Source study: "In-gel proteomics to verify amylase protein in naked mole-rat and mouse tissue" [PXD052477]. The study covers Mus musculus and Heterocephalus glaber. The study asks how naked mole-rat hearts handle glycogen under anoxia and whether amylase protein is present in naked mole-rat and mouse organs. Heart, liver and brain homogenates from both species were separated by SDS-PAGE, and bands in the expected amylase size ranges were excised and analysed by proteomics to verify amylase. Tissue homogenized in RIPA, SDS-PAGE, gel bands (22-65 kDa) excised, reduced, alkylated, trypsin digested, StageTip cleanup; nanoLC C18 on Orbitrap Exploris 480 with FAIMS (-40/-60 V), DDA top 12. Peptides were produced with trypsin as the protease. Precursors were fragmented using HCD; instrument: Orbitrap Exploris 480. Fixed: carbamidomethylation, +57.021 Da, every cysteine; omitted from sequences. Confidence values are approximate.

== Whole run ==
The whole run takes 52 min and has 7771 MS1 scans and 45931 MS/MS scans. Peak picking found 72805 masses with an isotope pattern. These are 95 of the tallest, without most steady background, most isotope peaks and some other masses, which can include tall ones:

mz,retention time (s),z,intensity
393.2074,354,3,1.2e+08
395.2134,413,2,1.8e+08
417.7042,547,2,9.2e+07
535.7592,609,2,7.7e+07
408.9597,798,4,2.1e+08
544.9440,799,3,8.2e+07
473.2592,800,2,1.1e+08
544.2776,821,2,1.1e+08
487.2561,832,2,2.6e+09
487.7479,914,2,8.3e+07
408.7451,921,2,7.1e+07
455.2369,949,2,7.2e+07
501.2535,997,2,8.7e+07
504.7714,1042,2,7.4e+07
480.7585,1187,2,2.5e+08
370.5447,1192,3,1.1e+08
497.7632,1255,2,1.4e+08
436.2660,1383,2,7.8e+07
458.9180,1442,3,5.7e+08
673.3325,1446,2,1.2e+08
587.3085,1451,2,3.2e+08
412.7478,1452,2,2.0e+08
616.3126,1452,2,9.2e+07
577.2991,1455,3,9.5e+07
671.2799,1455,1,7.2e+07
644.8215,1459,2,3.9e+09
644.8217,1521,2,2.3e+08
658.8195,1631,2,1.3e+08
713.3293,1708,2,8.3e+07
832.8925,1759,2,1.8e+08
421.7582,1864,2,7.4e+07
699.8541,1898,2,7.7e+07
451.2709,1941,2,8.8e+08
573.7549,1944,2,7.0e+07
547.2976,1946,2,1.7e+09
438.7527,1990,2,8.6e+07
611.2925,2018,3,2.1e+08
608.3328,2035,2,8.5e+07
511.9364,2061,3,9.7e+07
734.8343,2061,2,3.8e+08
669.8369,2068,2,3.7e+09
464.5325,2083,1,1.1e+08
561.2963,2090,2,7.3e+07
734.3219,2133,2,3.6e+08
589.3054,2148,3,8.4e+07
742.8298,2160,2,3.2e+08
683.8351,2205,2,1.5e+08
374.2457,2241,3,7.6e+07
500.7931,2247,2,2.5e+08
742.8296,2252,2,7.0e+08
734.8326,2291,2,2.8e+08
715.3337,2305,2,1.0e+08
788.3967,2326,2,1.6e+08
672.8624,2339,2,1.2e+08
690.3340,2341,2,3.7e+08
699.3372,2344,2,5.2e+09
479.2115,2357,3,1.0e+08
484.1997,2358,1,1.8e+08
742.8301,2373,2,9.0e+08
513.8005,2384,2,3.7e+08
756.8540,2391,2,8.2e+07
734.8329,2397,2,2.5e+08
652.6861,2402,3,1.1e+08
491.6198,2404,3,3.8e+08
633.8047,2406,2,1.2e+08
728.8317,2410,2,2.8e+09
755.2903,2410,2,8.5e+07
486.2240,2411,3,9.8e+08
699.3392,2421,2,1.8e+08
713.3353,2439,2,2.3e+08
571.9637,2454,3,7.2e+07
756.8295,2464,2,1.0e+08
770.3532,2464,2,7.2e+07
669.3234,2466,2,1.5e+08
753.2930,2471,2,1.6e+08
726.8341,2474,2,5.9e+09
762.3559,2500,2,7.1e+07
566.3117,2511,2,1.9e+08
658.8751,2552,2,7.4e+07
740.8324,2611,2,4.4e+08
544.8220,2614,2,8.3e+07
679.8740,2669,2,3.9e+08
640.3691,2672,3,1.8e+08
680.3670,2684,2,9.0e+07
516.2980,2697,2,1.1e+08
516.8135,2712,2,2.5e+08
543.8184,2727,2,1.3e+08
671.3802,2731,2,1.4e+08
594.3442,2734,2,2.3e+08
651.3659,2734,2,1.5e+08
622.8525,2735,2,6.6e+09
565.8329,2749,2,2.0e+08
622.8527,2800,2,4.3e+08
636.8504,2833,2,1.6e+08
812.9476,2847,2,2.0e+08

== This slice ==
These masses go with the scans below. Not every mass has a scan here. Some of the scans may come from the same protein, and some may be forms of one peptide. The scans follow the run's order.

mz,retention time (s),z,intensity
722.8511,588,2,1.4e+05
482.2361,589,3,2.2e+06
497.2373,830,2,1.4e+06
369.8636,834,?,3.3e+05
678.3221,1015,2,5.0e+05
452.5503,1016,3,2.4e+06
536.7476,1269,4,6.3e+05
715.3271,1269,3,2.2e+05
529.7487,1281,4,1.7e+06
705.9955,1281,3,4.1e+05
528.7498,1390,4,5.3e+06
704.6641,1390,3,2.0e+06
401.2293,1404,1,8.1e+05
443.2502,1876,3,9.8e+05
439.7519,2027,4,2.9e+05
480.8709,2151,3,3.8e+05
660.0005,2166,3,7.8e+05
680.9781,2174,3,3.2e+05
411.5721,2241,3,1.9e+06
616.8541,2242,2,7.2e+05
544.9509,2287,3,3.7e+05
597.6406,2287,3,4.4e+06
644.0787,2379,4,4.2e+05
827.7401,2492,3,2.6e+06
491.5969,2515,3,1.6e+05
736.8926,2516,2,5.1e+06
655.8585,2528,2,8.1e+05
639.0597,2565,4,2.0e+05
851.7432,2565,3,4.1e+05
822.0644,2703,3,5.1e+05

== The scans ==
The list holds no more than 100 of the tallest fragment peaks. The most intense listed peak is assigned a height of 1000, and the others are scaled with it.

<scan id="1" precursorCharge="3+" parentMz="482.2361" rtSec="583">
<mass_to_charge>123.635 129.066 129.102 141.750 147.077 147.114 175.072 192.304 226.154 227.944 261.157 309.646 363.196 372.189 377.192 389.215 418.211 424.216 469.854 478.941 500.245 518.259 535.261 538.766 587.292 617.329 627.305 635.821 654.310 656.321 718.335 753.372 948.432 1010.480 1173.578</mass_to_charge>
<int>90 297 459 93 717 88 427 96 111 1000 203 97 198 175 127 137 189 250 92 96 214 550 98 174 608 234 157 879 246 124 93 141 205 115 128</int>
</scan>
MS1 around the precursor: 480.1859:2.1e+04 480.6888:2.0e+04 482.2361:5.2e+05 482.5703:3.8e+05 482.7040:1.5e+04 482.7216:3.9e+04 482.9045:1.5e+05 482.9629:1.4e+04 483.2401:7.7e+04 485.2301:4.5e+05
Interpreted peaks: 147.114 is y(1); 261.157 is y(2); 389.215 is y(3); 518.259 is y(4); 617.329 is y(5); 948.432 is y(8); 538.766 is y(9)(2+); 1173.578 is y(10); 587.292 is y(10)(2+); 635.821 is y(11)(2+); 424.216 is y(11)(3+); 175.072 is b(2); 129.102 is y(1)-H2O; 372.189 is y(3)-NH3; 500.245 is y(4)-H2O; 627.305 is y(11)-NH3(2+); 147.077 is a(2); 226.154 is internal PK; 654.310 is internal PPKDSE
Rank 1: SSPPKDSEVEQNK
Chance of being right: 99%

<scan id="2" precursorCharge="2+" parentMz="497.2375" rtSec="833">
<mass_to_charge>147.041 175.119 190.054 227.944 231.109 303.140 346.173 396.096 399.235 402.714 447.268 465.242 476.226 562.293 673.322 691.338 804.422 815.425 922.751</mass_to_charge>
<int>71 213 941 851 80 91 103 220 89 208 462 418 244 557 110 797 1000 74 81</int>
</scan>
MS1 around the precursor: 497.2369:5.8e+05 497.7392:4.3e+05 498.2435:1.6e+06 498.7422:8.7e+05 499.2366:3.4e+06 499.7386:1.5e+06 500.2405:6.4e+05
Interpreted peaks: 175.119 is y(1); 447.268 is y(4); 562.293 is y(5); 691.338 is y(6); 346.173 is y(6)(2+); 804.422 is y(7); 402.714 is y(7)(2+); 190.054 is b(1); 303.140 is b(2); 673.322 is y(6)-H2O; 465.242 is prec-CH4SO(2+)
Rank 1: (ac)-M(ox)IEDSGKR
Chance of being right: 99%

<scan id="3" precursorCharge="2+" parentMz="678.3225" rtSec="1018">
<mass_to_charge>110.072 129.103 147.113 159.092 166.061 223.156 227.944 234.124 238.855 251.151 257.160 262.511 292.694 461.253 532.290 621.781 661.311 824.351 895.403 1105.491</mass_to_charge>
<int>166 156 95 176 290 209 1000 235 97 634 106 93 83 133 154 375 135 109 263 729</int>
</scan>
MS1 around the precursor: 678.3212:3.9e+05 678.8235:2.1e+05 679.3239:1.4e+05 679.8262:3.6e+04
Interpreted peaks: 147.113 is y(1); 461.253 is y(3); 532.290 is y(4); 1105.491 is y(10); 621.781 is y(11)(2+); 251.151 is b(2); 824.351 is b(8); 895.403 is b(9); 129.103 is y(1)-H2O; 257.160 is y(2)-H2O; 223.156 is a(2); 110.072 is H immonium; 159.092 is W immonium
Rank 1: LHGSGDQEAWQK
Chance of being right: 90%

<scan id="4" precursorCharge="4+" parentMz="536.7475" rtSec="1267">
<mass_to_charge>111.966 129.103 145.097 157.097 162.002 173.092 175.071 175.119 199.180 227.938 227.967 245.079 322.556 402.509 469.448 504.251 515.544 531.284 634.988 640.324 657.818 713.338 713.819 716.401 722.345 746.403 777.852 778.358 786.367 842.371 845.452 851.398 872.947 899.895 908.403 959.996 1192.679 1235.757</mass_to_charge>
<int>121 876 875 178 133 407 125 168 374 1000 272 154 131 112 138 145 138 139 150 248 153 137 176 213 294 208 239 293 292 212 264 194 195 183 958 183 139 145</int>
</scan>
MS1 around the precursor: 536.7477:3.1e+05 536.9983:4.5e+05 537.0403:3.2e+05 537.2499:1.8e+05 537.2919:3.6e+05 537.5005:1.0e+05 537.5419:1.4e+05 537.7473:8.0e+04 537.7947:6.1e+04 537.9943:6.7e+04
Interpreted peaks: 175.119 is y(1); 531.284 is y(4); 716.401 is y(6); 845.452 is y(7); 657.818 is y(10)(2+); 722.345 is y(11)(2+); 786.367 is y(12)(2+); 908.403 is y(14)(2+); 173.092 is b(2); 713.338 is y(11)-H2O(2+); 713.819 is y(11)-NH3(2+); 777.852 is y(12)-NH3(2+); 842.371 is y(13)-NH3(2+); 899.895 is y(14)-NH3(2+); 145.097 is a(2); 129.103 is internal GV-CO; 157.097 is internal GV; 245.079 is internal DE; 778.358 is y(12)-NH3(2+)+i
Rank 1: TAGVDEQENW(diox)HEGKENIR
Chance of being right: 85%
Alternatives: anything else - 15%

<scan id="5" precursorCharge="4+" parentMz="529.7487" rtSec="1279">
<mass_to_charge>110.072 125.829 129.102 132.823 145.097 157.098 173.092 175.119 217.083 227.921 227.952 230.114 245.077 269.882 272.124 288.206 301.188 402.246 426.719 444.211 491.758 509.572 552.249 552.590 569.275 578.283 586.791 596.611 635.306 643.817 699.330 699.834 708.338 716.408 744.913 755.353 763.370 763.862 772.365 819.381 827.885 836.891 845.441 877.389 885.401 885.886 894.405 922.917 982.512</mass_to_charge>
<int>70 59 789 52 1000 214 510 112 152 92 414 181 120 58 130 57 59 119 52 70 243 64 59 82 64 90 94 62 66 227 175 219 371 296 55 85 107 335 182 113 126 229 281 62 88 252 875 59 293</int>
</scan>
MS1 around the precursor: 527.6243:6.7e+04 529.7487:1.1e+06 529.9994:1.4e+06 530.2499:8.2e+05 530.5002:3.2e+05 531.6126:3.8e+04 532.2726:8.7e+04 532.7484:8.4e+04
Compared with scan 4, the neutral mass is about 28.00 Da lighter. The peaks in common include scan 4's b(2), y(1), y(6) and y(7). Moved by the same mass, divided by the ion's charge: scan 4's y(10)(2+) to 643.817, y(11)(2+) to 708.338, y(12)(2+) to 772.365, y(14)(2+) to 894.405.
Interpreted peaks: 175.119 is y(1); 288.206 is y(2); 402.246 is y(3); 716.408 is y(6); 845.441 is y(7); 982.512 is y(8); 491.758 is y(8)(2+); 586.791 is y(9)(2+); 643.817 is y(10)(2+); 708.338 is y(11)(2+); 772.365 is y(12)(2+); 836.891 is y(13)(2+); 894.405 is y(14)(2+); 596.611 is y(14)(3+); 173.092 is b(2); 230.114 is b(3); 444.211 is b(5); 578.283 is y(9)-NH3(2+); 635.306 is y(10)-NH3(2+); 699.330 is y(11)-H2O(2+); 699.834 is y(11)-NH3(2+); 763.370 is y(12)-H2O(2+); 763.862 is y(12)-NH3(2+); 827.885 is y(13)-H2O(2+); 885.401 is y(14)-H2O(2+); 885.886 is y(14)-NH3(2+); 145.097 is a(2); 129.102 is internal GV-CO; 157.098 is internal GV; 217.083 is internal DE-CO; 245.077 is internal DE; 272.124 is internal GVD; 110.072 is H immonium
Rank 1: TAGVDEQENW(kyn)HEGKENIR
Chance of being right: 90%

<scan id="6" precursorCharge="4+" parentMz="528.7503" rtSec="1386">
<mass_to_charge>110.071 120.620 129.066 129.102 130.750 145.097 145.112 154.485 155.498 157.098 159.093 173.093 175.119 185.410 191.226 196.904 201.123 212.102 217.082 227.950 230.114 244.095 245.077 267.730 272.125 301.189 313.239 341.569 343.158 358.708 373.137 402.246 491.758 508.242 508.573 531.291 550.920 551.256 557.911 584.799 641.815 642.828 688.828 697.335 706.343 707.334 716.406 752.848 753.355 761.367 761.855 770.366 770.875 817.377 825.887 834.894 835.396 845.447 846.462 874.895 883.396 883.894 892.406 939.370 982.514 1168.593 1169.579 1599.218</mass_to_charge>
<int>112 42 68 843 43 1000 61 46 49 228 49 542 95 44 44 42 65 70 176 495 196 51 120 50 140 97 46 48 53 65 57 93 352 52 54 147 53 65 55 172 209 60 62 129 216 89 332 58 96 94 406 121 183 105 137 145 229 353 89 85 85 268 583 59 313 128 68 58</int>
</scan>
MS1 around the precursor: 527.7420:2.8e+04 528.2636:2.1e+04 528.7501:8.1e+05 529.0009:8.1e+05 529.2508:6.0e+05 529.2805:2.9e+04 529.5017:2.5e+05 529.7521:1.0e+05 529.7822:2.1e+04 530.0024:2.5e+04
Relative to scan 5, this peptide measures about 3.99 Da lighter. Shared peaks include that scan's b(2), b(3), y(1), y(3), y(6), y(7), y(8) and y(8)(2+). Shifted by that mass, divided by the ion's charge: scan 5's y(9)(2+) to 584.799, y(10)(2+) to 641.815, y(11)(2+) to 706.343, y(12)(2+) to 770.366, y(13)(2+) to 834.894.
Interpreted peaks: 175.119 is y(1); 402.246 is y(3); 531.291 is y(4); 716.406 is y(6); 358.708 is y(6)(2+); 845.447 is y(7); 982.514 is y(8); 491.758 is y(8)(2+); 1168.593 is y(9); 584.799 is y(9)(2+); 641.815 is y(10)(2+); 706.343 is y(11)(2+); 770.366 is y(12)(2+); 834.894 is y(13)(2+); 892.406 is y(14)(2+); 173.093 is b(2); 230.114 is b(3); 697.335 is y(11)-H2O(2+); 761.367 is y(12)-H2O(2+); 761.855 is y(12)-NH3(2+); 825.887 is y(13)-H2O(2+); 883.396 is y(14)-H2O(2+); 883.894 is y(14)-NH3(2+); 212.102 is b(3)-H2O; 145.097 is a(2); 129.066 is internal AG; 129.102 is internal GV-CO; 157.098 is internal GV; 217.082 is internal DE-CO; 244.095 is internal EN; 245.077 is internal DE; 272.125 is internal GVD; 373.137 is internal DEQ; 110.071 is H immonium; 159.093 is W immonium; 770.875 is y(12)(2+)+i; 835.396 is y(13)(2+)+i
Rank 1: TAGVDEQENWHEGKENIR
Chance of being right: 99%

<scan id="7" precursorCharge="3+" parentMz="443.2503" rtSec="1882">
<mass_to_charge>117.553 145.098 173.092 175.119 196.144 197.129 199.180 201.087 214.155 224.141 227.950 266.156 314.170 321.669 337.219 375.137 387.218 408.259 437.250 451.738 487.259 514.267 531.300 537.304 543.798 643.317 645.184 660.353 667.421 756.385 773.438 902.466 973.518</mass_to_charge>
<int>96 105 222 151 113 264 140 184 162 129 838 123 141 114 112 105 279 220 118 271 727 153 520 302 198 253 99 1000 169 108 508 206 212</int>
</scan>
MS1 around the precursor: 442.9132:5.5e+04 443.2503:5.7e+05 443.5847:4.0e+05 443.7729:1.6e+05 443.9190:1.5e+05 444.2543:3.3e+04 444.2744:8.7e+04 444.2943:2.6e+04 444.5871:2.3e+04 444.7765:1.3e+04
Interpreted peaks: 175.119 is y(1); 531.300 is y(4); 266.156 is y(4)(2+); 660.353 is y(5); 773.438 is y(6); 387.218 is y(6)(2+); 902.466 is y(7); 451.738 is y(7)(2+); 973.518 is y(8); 487.259 is y(8)(2+); 543.798 is y(9)(2+); 514.267 is y(4)-NH3; 643.317 is y(5)-NH3; 321.669 is y(5)-H2O(2+); 756.385 is y(6)-NH3; 224.141 is b(2)-H2O; 337.219 is b(3)-H2O; 408.259 is b(4)-H2O; 537.304 is b(5)-H2O; 214.155 is a(2); 437.250 is prec-H2O(3+); 173.092 is internal AE-CO; 201.087 is internal AE; 314.170 is internal IAE
Rank 1: QLIAELENKNR
Chance of being right: 99%

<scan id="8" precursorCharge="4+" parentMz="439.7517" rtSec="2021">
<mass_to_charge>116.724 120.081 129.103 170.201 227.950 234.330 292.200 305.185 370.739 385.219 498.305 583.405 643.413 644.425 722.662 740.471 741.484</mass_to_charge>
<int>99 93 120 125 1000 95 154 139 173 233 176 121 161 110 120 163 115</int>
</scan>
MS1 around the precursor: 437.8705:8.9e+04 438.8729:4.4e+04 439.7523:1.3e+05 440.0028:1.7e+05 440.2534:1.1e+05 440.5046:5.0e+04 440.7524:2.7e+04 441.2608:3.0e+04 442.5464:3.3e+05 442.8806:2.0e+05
Interpreted peaks: 305.185 is y(3); 643.413 is y(6); 740.471 is y(7); 370.739 is y(7)(2+); 385.219 is b(3); 498.305 is b(4); 129.103 is y(1)-H2O
Rank 1: LRDILNM(ox)SGPPLKTGK
Chance of being right: 90%

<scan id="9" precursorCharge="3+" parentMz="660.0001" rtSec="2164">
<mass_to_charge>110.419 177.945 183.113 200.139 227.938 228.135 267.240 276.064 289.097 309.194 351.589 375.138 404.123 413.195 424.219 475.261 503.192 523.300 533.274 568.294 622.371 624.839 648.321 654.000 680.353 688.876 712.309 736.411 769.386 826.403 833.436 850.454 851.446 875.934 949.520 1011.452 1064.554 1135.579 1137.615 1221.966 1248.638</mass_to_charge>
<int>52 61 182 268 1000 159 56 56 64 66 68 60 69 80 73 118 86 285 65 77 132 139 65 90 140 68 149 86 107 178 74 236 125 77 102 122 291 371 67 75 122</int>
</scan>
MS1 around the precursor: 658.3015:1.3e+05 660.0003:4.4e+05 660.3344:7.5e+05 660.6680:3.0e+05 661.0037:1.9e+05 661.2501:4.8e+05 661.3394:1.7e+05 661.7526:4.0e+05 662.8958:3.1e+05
Interpreted peaks: 523.300 is y(4); 622.371 is y(5); 736.411 is y(6); 850.454 is y(7); 949.520 is y(8); 475.261 is y(8)(2+); 1064.554 is y(9); 1135.579 is y(10); 568.294 is y(10)(2+); 624.839 is y(11)(2+); 688.876 is y(12)(2+); 826.403 is y(14)(2+); 875.934 is y(15)(2+); 228.135 is b(2); 833.436 is y(7)-NH3; 680.353 is y(12)-NH3(2+); 309.194 is b(3)-H2O; 424.219 is b(4)-H2O; 712.309 is b(6)-H2O; 1011.452 is b(9)-H2O; 200.139 is a(2); 654.000 is prec-H2O(3+); 276.064 is internal DC; 289.097 is internal CQ; 404.123 is internal DCQ; 503.192 is internal VDCQ
Rank 1: QVVDCQLADVNNVGKYR
Chance of being right: 99%

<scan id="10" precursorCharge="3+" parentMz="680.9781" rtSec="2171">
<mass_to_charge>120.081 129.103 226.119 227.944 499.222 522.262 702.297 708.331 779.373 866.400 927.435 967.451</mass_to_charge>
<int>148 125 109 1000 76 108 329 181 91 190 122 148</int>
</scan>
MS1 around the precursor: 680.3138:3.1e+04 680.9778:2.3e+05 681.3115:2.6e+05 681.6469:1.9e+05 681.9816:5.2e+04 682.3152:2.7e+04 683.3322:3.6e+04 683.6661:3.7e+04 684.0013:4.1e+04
Interpreted peaks: 522.262 is y(4); 708.331 is y(6); 779.373 is y(7); 866.400 is y(8); 967.451 is y(9); 702.297 is b(6); 129.103 is y(1)-H2O; 226.119 is b(2)-H2O; 120.081 is F immonium
Rank 1: DKEDDVPQFTSAGENFNK
Chance of being right: 90%

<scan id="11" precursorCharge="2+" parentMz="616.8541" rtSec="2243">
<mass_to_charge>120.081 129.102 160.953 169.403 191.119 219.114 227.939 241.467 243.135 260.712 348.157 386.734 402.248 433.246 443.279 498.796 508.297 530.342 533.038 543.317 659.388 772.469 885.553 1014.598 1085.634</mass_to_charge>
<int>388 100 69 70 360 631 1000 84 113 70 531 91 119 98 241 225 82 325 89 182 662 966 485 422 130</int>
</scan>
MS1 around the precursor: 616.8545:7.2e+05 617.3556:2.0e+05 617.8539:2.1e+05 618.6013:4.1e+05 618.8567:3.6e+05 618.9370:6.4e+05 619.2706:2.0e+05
Interpreted peaks: 402.248 is y(3); 530.342 is y(4); 659.388 is y(5); 772.469 is y(6); 386.734 is y(6)(2+); 885.553 is y(7); 443.279 is y(7)(2+); 1014.598 is y(8); 1085.634 is y(9); 543.317 is y(9)(2+); 219.114 is b(2); 348.157 is b(3); 498.796 is y(8)-H2O(2+); 191.119 is a(2); 243.135 is internal EI; 120.081 is F immonium
Rank 1: FAEIIEKNLR
Chance of being right: 99%

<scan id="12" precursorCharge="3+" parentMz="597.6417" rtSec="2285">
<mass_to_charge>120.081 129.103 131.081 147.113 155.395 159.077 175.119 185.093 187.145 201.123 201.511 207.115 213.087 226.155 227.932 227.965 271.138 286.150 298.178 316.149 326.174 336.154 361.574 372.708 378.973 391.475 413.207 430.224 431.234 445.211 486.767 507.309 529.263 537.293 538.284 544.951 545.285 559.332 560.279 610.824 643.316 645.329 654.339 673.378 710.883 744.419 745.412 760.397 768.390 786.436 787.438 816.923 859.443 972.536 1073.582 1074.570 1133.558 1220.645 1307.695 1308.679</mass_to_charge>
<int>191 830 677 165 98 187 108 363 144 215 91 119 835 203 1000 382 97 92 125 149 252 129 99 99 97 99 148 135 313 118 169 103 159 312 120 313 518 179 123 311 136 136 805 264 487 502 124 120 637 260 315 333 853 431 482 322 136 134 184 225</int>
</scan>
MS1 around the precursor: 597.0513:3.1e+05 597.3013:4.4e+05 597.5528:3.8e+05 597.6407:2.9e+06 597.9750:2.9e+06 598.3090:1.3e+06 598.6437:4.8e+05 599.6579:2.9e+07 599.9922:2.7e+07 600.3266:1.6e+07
Interpreted peaks: 175.119 is y(1); 431.234 is y(3); 559.332 is y(4); 673.378 is y(5); 744.419 is y(6); 372.708 is y(6)(2+); 859.443 is y(7); 430.224 is y(7)(2+); 972.536 is y(8); 486.767 is y(8)(2+); 1073.582 is y(9); 537.293 is y(9)(2+); 1220.645 is y(10); 610.824 is y(10)(2+); 1307.695 is y(11); 654.339 is y(11)(2+); 710.883 is y(12)(2+); 768.390 is y(13)(2+); 816.923 is y(14)(2+); 544.951 is y(14)(3+); 159.077 is b(2); 286.150 is y(2)-NH3; 645.329 is y(11)-H2O(2+); 131.081 is a(2); 185.093 is internal PD-CO; 201.123 is internal IS; 213.087 is internal PD; 316.149 is internal DIS; 326.174 is internal PDI; 336.154 is internal SFT; 413.207 is internal PDIS; 120.081 is F immonium; 545.285 is y(14)(3+)+i
Rank 1: SAPDISFTIDANKQQR
Chance of being right: 99%

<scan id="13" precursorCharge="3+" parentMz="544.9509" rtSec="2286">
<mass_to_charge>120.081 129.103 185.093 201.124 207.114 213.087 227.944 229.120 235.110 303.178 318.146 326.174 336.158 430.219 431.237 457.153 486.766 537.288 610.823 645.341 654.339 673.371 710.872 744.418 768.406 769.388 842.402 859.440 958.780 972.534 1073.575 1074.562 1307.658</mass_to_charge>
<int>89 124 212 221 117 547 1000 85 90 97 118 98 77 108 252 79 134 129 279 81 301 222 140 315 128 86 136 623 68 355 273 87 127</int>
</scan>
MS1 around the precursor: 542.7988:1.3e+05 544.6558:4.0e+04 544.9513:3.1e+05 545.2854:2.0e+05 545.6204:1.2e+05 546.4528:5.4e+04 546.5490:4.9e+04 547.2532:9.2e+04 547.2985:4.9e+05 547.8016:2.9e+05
Compared with scan 12, this peptide measures about 158.07 Da lighter. The two peak together, so the shorter may have broken off the longer in the ion source. Shared peaks include that scan's y(8), y(8)(2+), y(9), y(9)(2+), y(10)(2+), y(11)(2+), y(12)(2+) and y(13)(2+).
Interpreted peaks: 303.178 is y(2); 431.237 is y(3); 673.371 is y(5); 744.418 is y(6); 859.440 is y(7); 430.219 is y(7)(2+); 972.534 is y(8); 486.766 is y(8)(2+); 1073.575 is y(9); 537.288 is y(9)(2+); 610.823 is y(10)(2+); 1307.658 is y(11); 654.339 is y(11)(2+); 710.872 is y(12)(2+); 768.406 is y(13)(2+); 213.087 is b(2); 326.174 is b(3); 842.402 is y(7)-NH3; 645.341 is y(11)-H2O(2+); 185.093 is a(2); 201.124 is internal IS; 207.114 is internal SF-CO; 229.120 is internal DI; 235.110 is internal SF; 318.146 is internal SFT-H2O; 336.158 is internal SFT; 120.081 is F immonium
Rank 1: PDISFTIDANKQQR
Chance of being right: 99%

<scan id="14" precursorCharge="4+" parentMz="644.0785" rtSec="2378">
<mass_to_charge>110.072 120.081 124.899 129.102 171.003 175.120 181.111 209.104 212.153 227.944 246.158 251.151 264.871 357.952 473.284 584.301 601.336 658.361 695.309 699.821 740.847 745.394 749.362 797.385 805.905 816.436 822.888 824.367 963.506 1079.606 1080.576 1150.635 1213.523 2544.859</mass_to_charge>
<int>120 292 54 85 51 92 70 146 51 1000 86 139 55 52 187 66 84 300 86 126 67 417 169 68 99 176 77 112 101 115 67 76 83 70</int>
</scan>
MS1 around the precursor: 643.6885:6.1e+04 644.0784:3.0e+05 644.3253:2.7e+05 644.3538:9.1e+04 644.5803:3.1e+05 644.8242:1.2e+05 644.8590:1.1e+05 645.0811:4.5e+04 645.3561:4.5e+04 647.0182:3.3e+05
Interpreted peaks: 175.120 is y(1); 246.158 is y(2); 473.284 is y(4); 601.336 is y(5); 658.361 is y(6); 745.394 is y(7); 816.436 is y(8); 963.506 is y(9); 251.151 is b(2); 695.309 is b(7); 824.367 is b(8); 1213.523 is b(11); 699.821 is b(13)(2+); 749.362 is b(14)(2+); 805.905 is b(15)(2+); 740.847 is b(14)-NH3(2+); 797.385 is b(15)-NH3(2+); 110.072 is H immonium; 120.081 is F immonium
Rank 1: LHGSGDQEAW(kyn)QKGVLFASGQNLAR
Chance of being right: 85%
Alternatives: anything else - 15%

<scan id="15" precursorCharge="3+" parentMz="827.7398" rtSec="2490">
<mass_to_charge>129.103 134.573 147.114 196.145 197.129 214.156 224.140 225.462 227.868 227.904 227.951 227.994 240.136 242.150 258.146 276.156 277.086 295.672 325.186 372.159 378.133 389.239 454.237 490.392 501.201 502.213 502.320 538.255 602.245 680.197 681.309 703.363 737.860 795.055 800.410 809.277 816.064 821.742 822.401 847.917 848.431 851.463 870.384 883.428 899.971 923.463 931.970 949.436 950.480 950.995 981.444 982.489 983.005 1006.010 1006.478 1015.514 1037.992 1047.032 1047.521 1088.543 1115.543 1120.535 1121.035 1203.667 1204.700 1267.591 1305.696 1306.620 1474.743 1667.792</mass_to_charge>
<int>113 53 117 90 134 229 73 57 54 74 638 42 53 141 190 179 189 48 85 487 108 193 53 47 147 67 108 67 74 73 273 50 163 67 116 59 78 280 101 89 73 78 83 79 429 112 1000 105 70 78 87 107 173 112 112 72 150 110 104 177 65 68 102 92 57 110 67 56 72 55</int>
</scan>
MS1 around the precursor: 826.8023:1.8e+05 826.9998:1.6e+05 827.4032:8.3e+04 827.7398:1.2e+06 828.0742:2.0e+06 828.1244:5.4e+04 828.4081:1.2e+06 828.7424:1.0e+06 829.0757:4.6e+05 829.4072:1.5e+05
Interpreted peaks: 147.114 is y(1); 276.156 is y(2); 389.239 is y(3); 502.320 is y(4); 1203.667 is y(10); 847.917 is y(14)(2+); 883.428 is y(15)(2+); 931.970 is y(16)(2+); 982.489 is y(17)(2+); 1047.032 is y(18)(2+); 1120.535 is y(19)(2+); 242.150 is b(2); 129.103 is y(1)-H2O; 258.146 is y(2)-H2O; 899.971 is y(16)-CH4SO(2+); 923.463 is y(16)-NH3(2+); 224.140 is b(2)-H2O; 325.186 is b(3)-CH4SO; 372.159 is b(3)-NH3; 501.201 is b(4)-NH3; 602.245 is b(5)-NH3; 981.444 is b(17)-H2O(2+); 1037.992 is b(18)-H2O(2+); 214.156 is a(2); 821.742 is prec-H2O(3+); 277.086 is internal M(ox)E; 378.133 is internal M(ox)ET; 1121.035 is y(19)(2+)+i
Rank 1: QLM(ox)ETPANEM(ox)TPTRFAEIIEK
Chance of being right: 99%

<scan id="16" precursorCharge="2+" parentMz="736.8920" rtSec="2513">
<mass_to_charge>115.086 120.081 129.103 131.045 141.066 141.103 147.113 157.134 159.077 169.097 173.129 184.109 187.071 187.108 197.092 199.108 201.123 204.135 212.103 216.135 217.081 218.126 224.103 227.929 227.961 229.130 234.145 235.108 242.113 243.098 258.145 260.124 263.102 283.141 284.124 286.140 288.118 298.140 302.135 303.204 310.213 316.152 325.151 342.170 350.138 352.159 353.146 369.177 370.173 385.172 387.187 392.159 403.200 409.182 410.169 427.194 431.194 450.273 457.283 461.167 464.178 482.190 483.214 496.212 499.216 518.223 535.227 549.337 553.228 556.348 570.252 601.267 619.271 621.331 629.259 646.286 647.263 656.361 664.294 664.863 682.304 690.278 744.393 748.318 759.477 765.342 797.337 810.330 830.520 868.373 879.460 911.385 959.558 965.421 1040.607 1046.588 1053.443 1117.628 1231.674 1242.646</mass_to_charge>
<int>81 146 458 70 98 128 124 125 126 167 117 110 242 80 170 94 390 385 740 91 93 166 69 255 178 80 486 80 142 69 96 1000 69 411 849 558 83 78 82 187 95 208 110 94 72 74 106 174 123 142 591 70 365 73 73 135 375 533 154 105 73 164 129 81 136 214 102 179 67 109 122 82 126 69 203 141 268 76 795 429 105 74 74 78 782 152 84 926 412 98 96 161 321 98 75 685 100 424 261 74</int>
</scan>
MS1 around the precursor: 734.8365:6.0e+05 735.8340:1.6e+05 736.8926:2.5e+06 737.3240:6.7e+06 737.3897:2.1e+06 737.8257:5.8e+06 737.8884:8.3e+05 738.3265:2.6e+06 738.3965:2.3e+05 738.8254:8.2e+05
Interpreted peaks: 147.113 is y(1); 204.135 is y(2); 303.204 is y(3); 450.273 is y(4); 549.337 is y(5); 759.477 is y(7); 830.520 is y(8); 959.558 is y(9); 1046.588 is y(10); 1117.628 is y(11); 1231.674 is y(12); 664.863 is y(13)(2+); 242.113 is b(3); 427.194 is b(5); 129.103 is y(1)-H2O; 187.108 is y(2)-NH3; 224.103 is b(3)-H2O; 409.182 is b(5)-H2O; 410.169 is b(5)-NH3; 496.212 is b(6)-H2O; 283.141 is internal PNA; 288.118 is internal ASE; 298.140 is internal EAP; 310.213 is internal PLV; 370.173 is internal SPNA; 385.172 is internal SEAP; 457.283 is internal PLVF; 499.216 is internal PNASE; 556.348 is internal PLVFV; 570.252 is internal PNASEA; 120.081 is F immonium
Rank 1: GSPNASEAPLVFVGK
Chance of being right: 99%

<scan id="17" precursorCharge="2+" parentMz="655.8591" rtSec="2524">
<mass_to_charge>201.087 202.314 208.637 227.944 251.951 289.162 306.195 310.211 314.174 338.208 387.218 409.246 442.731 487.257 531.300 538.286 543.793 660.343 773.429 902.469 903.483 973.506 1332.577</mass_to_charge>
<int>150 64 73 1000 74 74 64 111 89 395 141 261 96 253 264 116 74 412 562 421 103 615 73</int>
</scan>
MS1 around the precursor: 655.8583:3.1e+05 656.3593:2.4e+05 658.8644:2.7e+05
Against scan 7, this peptide measures about 17.03 Da lighter. The peaks in common include that scan's y(4), y(5), y(6), y(6)(2+), y(7), y(8) and y(8)(2+).
Interpreted peaks: 289.162 is y(2); 531.300 is y(4); 660.343 is y(5); 773.429 is y(6); 387.218 is y(6)(2+); 902.469 is y(7); 973.506 is y(8); 487.257 is y(8)(2+); 338.208 is b(3); 409.246 is b(4); 538.286 is b(5); 442.731 is y(7)-H2O(2+); 310.211 is a(3); 201.087 is internal AE
Rank 1: (pyro)-QLIAELENKNR
Chance of being right: 99%

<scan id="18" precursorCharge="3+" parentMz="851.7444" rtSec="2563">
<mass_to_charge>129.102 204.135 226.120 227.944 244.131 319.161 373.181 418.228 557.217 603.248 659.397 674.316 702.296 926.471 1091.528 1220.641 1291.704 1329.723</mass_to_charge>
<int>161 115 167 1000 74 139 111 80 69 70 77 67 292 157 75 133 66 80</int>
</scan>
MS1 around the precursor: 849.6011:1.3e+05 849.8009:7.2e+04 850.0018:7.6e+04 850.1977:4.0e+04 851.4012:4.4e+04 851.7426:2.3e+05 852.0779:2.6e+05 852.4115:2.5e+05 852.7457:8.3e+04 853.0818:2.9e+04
Interpreted peaks: 204.135 is y(2); 319.161 is y(3); 418.228 is y(4); 659.397 is y(6); 1220.641 is y(11); 926.471 is y(17)(2+); 244.131 is b(2); 702.296 is b(6); 129.102 is y(1)-H2O; 226.120 is b(2)-H2O
Rank 1: DKEDDVPQFTSAGENFNKLVDGK
Chance of being right: 90%

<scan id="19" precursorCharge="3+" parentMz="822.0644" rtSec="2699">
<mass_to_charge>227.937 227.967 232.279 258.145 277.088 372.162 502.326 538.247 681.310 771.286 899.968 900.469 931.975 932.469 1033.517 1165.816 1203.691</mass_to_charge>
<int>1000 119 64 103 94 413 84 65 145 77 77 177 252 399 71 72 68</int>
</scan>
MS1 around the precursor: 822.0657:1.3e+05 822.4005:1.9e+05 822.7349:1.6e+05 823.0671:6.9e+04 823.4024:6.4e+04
Compared with scan 15, this peptide measures about 17.03 Da lighter. The peaks in common include scan 15's y(4), y(10) and y(16)(2+).
Interpreted peaks: 502.326 is y(4); 1203.691 is y(10); 931.975 is y(16)(2+); 372.162 is b(3); 258.145 is y(2)-H2O; 899.968 is y(16)-CH4SO(2+); 538.247 is b(5)-CH4SO; 932.469 is y(16)(2+)+i
Rank 1: (pyro)-QLM(ox)ETPANEM(ox)TPTRFAEIIEK
Chance of being right: 60%
Alternatives: anything else - 40%

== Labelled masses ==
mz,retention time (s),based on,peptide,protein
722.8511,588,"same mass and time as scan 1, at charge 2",SSPPKDSEVEQNK,Dtna
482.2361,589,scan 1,SSPPKDSEVEQNK,Dtna
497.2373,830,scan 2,(ac)-M(ox)IEDSGKR,Dtna
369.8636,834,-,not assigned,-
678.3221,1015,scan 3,LHGSGDQEAWQK,LAP3
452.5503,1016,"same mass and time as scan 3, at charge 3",LHGSGDQEAWQK,LAP3
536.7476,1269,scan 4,TAGVDEQENW(diox)HEGKENIR,LAP3
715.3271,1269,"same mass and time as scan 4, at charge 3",TAGVDEQENW(diox)HEGKENIR,LAP3
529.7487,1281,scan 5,TAGVDEQENW(kyn)HEGKENIR,LAP3
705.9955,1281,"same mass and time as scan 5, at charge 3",TAGVDEQENW(kyn)HEGKENIR,LAP3
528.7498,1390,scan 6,TAGVDEQENWHEGKENIR,LAP3
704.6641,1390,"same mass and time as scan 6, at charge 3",TAGVDEQENWHEGKENIR,LAP3
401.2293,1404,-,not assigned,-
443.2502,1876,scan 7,QLIAELENKNR,Dtna (or a close relative)
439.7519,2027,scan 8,LRDILNM(ox)SGPPLKTGK,LAP3
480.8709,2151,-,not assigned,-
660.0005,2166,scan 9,QVVDCQLADVNNVGKYR,LAP3
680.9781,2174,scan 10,DKEDDVPQFTSAGENFNK,LAP3
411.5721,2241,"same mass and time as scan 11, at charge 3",FAEIIEKNLR,LAP3
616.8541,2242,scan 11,FAEIIEKNLR,LAP3
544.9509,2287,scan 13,PDISFTIDANKQQR,Dtna
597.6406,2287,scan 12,SAPDISFTIDANKQQR,Dtna
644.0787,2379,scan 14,LHGSGDQEAW(kyn)QKGVLFASGQNLAR,LAP3
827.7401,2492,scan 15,QLM(ox)ETPANEM(ox)TPTRFAEIIEK,LAP3
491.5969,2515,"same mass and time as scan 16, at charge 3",GSPNASEAPLVFVGK,LAP3
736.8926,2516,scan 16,GSPNASEAPLVFVGK,LAP3
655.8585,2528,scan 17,(pyro)-QLIAELENKNR,Dtna (or a close relative)
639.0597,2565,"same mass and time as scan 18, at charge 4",DKEDDVPQFTSAGENFNKLVDGK,LAP3
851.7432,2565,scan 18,DKEDDVPQFTSAGENFNKLVDGK,LAP3
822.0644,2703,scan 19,(pyro)-QLM(ox)ETPANEM(ox)TPTRFAEIIEK (uncertain),"LAP3, if the peptide is right"

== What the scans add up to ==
- Scans 1, 2, 7, 12, 13 and 17: 5 peptides of Dystrobrevin alpha (Dtna, Q9D2N4, Mus musculus). These scans cover residues 1-8, 362-374 and 455-481 of its 746 residues. 1 of the peptides could also come from a close relative.
- Scans 3, 4, 5, 6, 8, 9, 10, 11, 14, 15, 16 and 18: 10 peptides of Cytosol aminopeptidase (LAP3, G5APR2, Heterocephalus glaber). These scans cover residues 44-82, 105-122, 177-224, 268-282 and 441-457 of its 519 residues. Scan 19 may belong here too.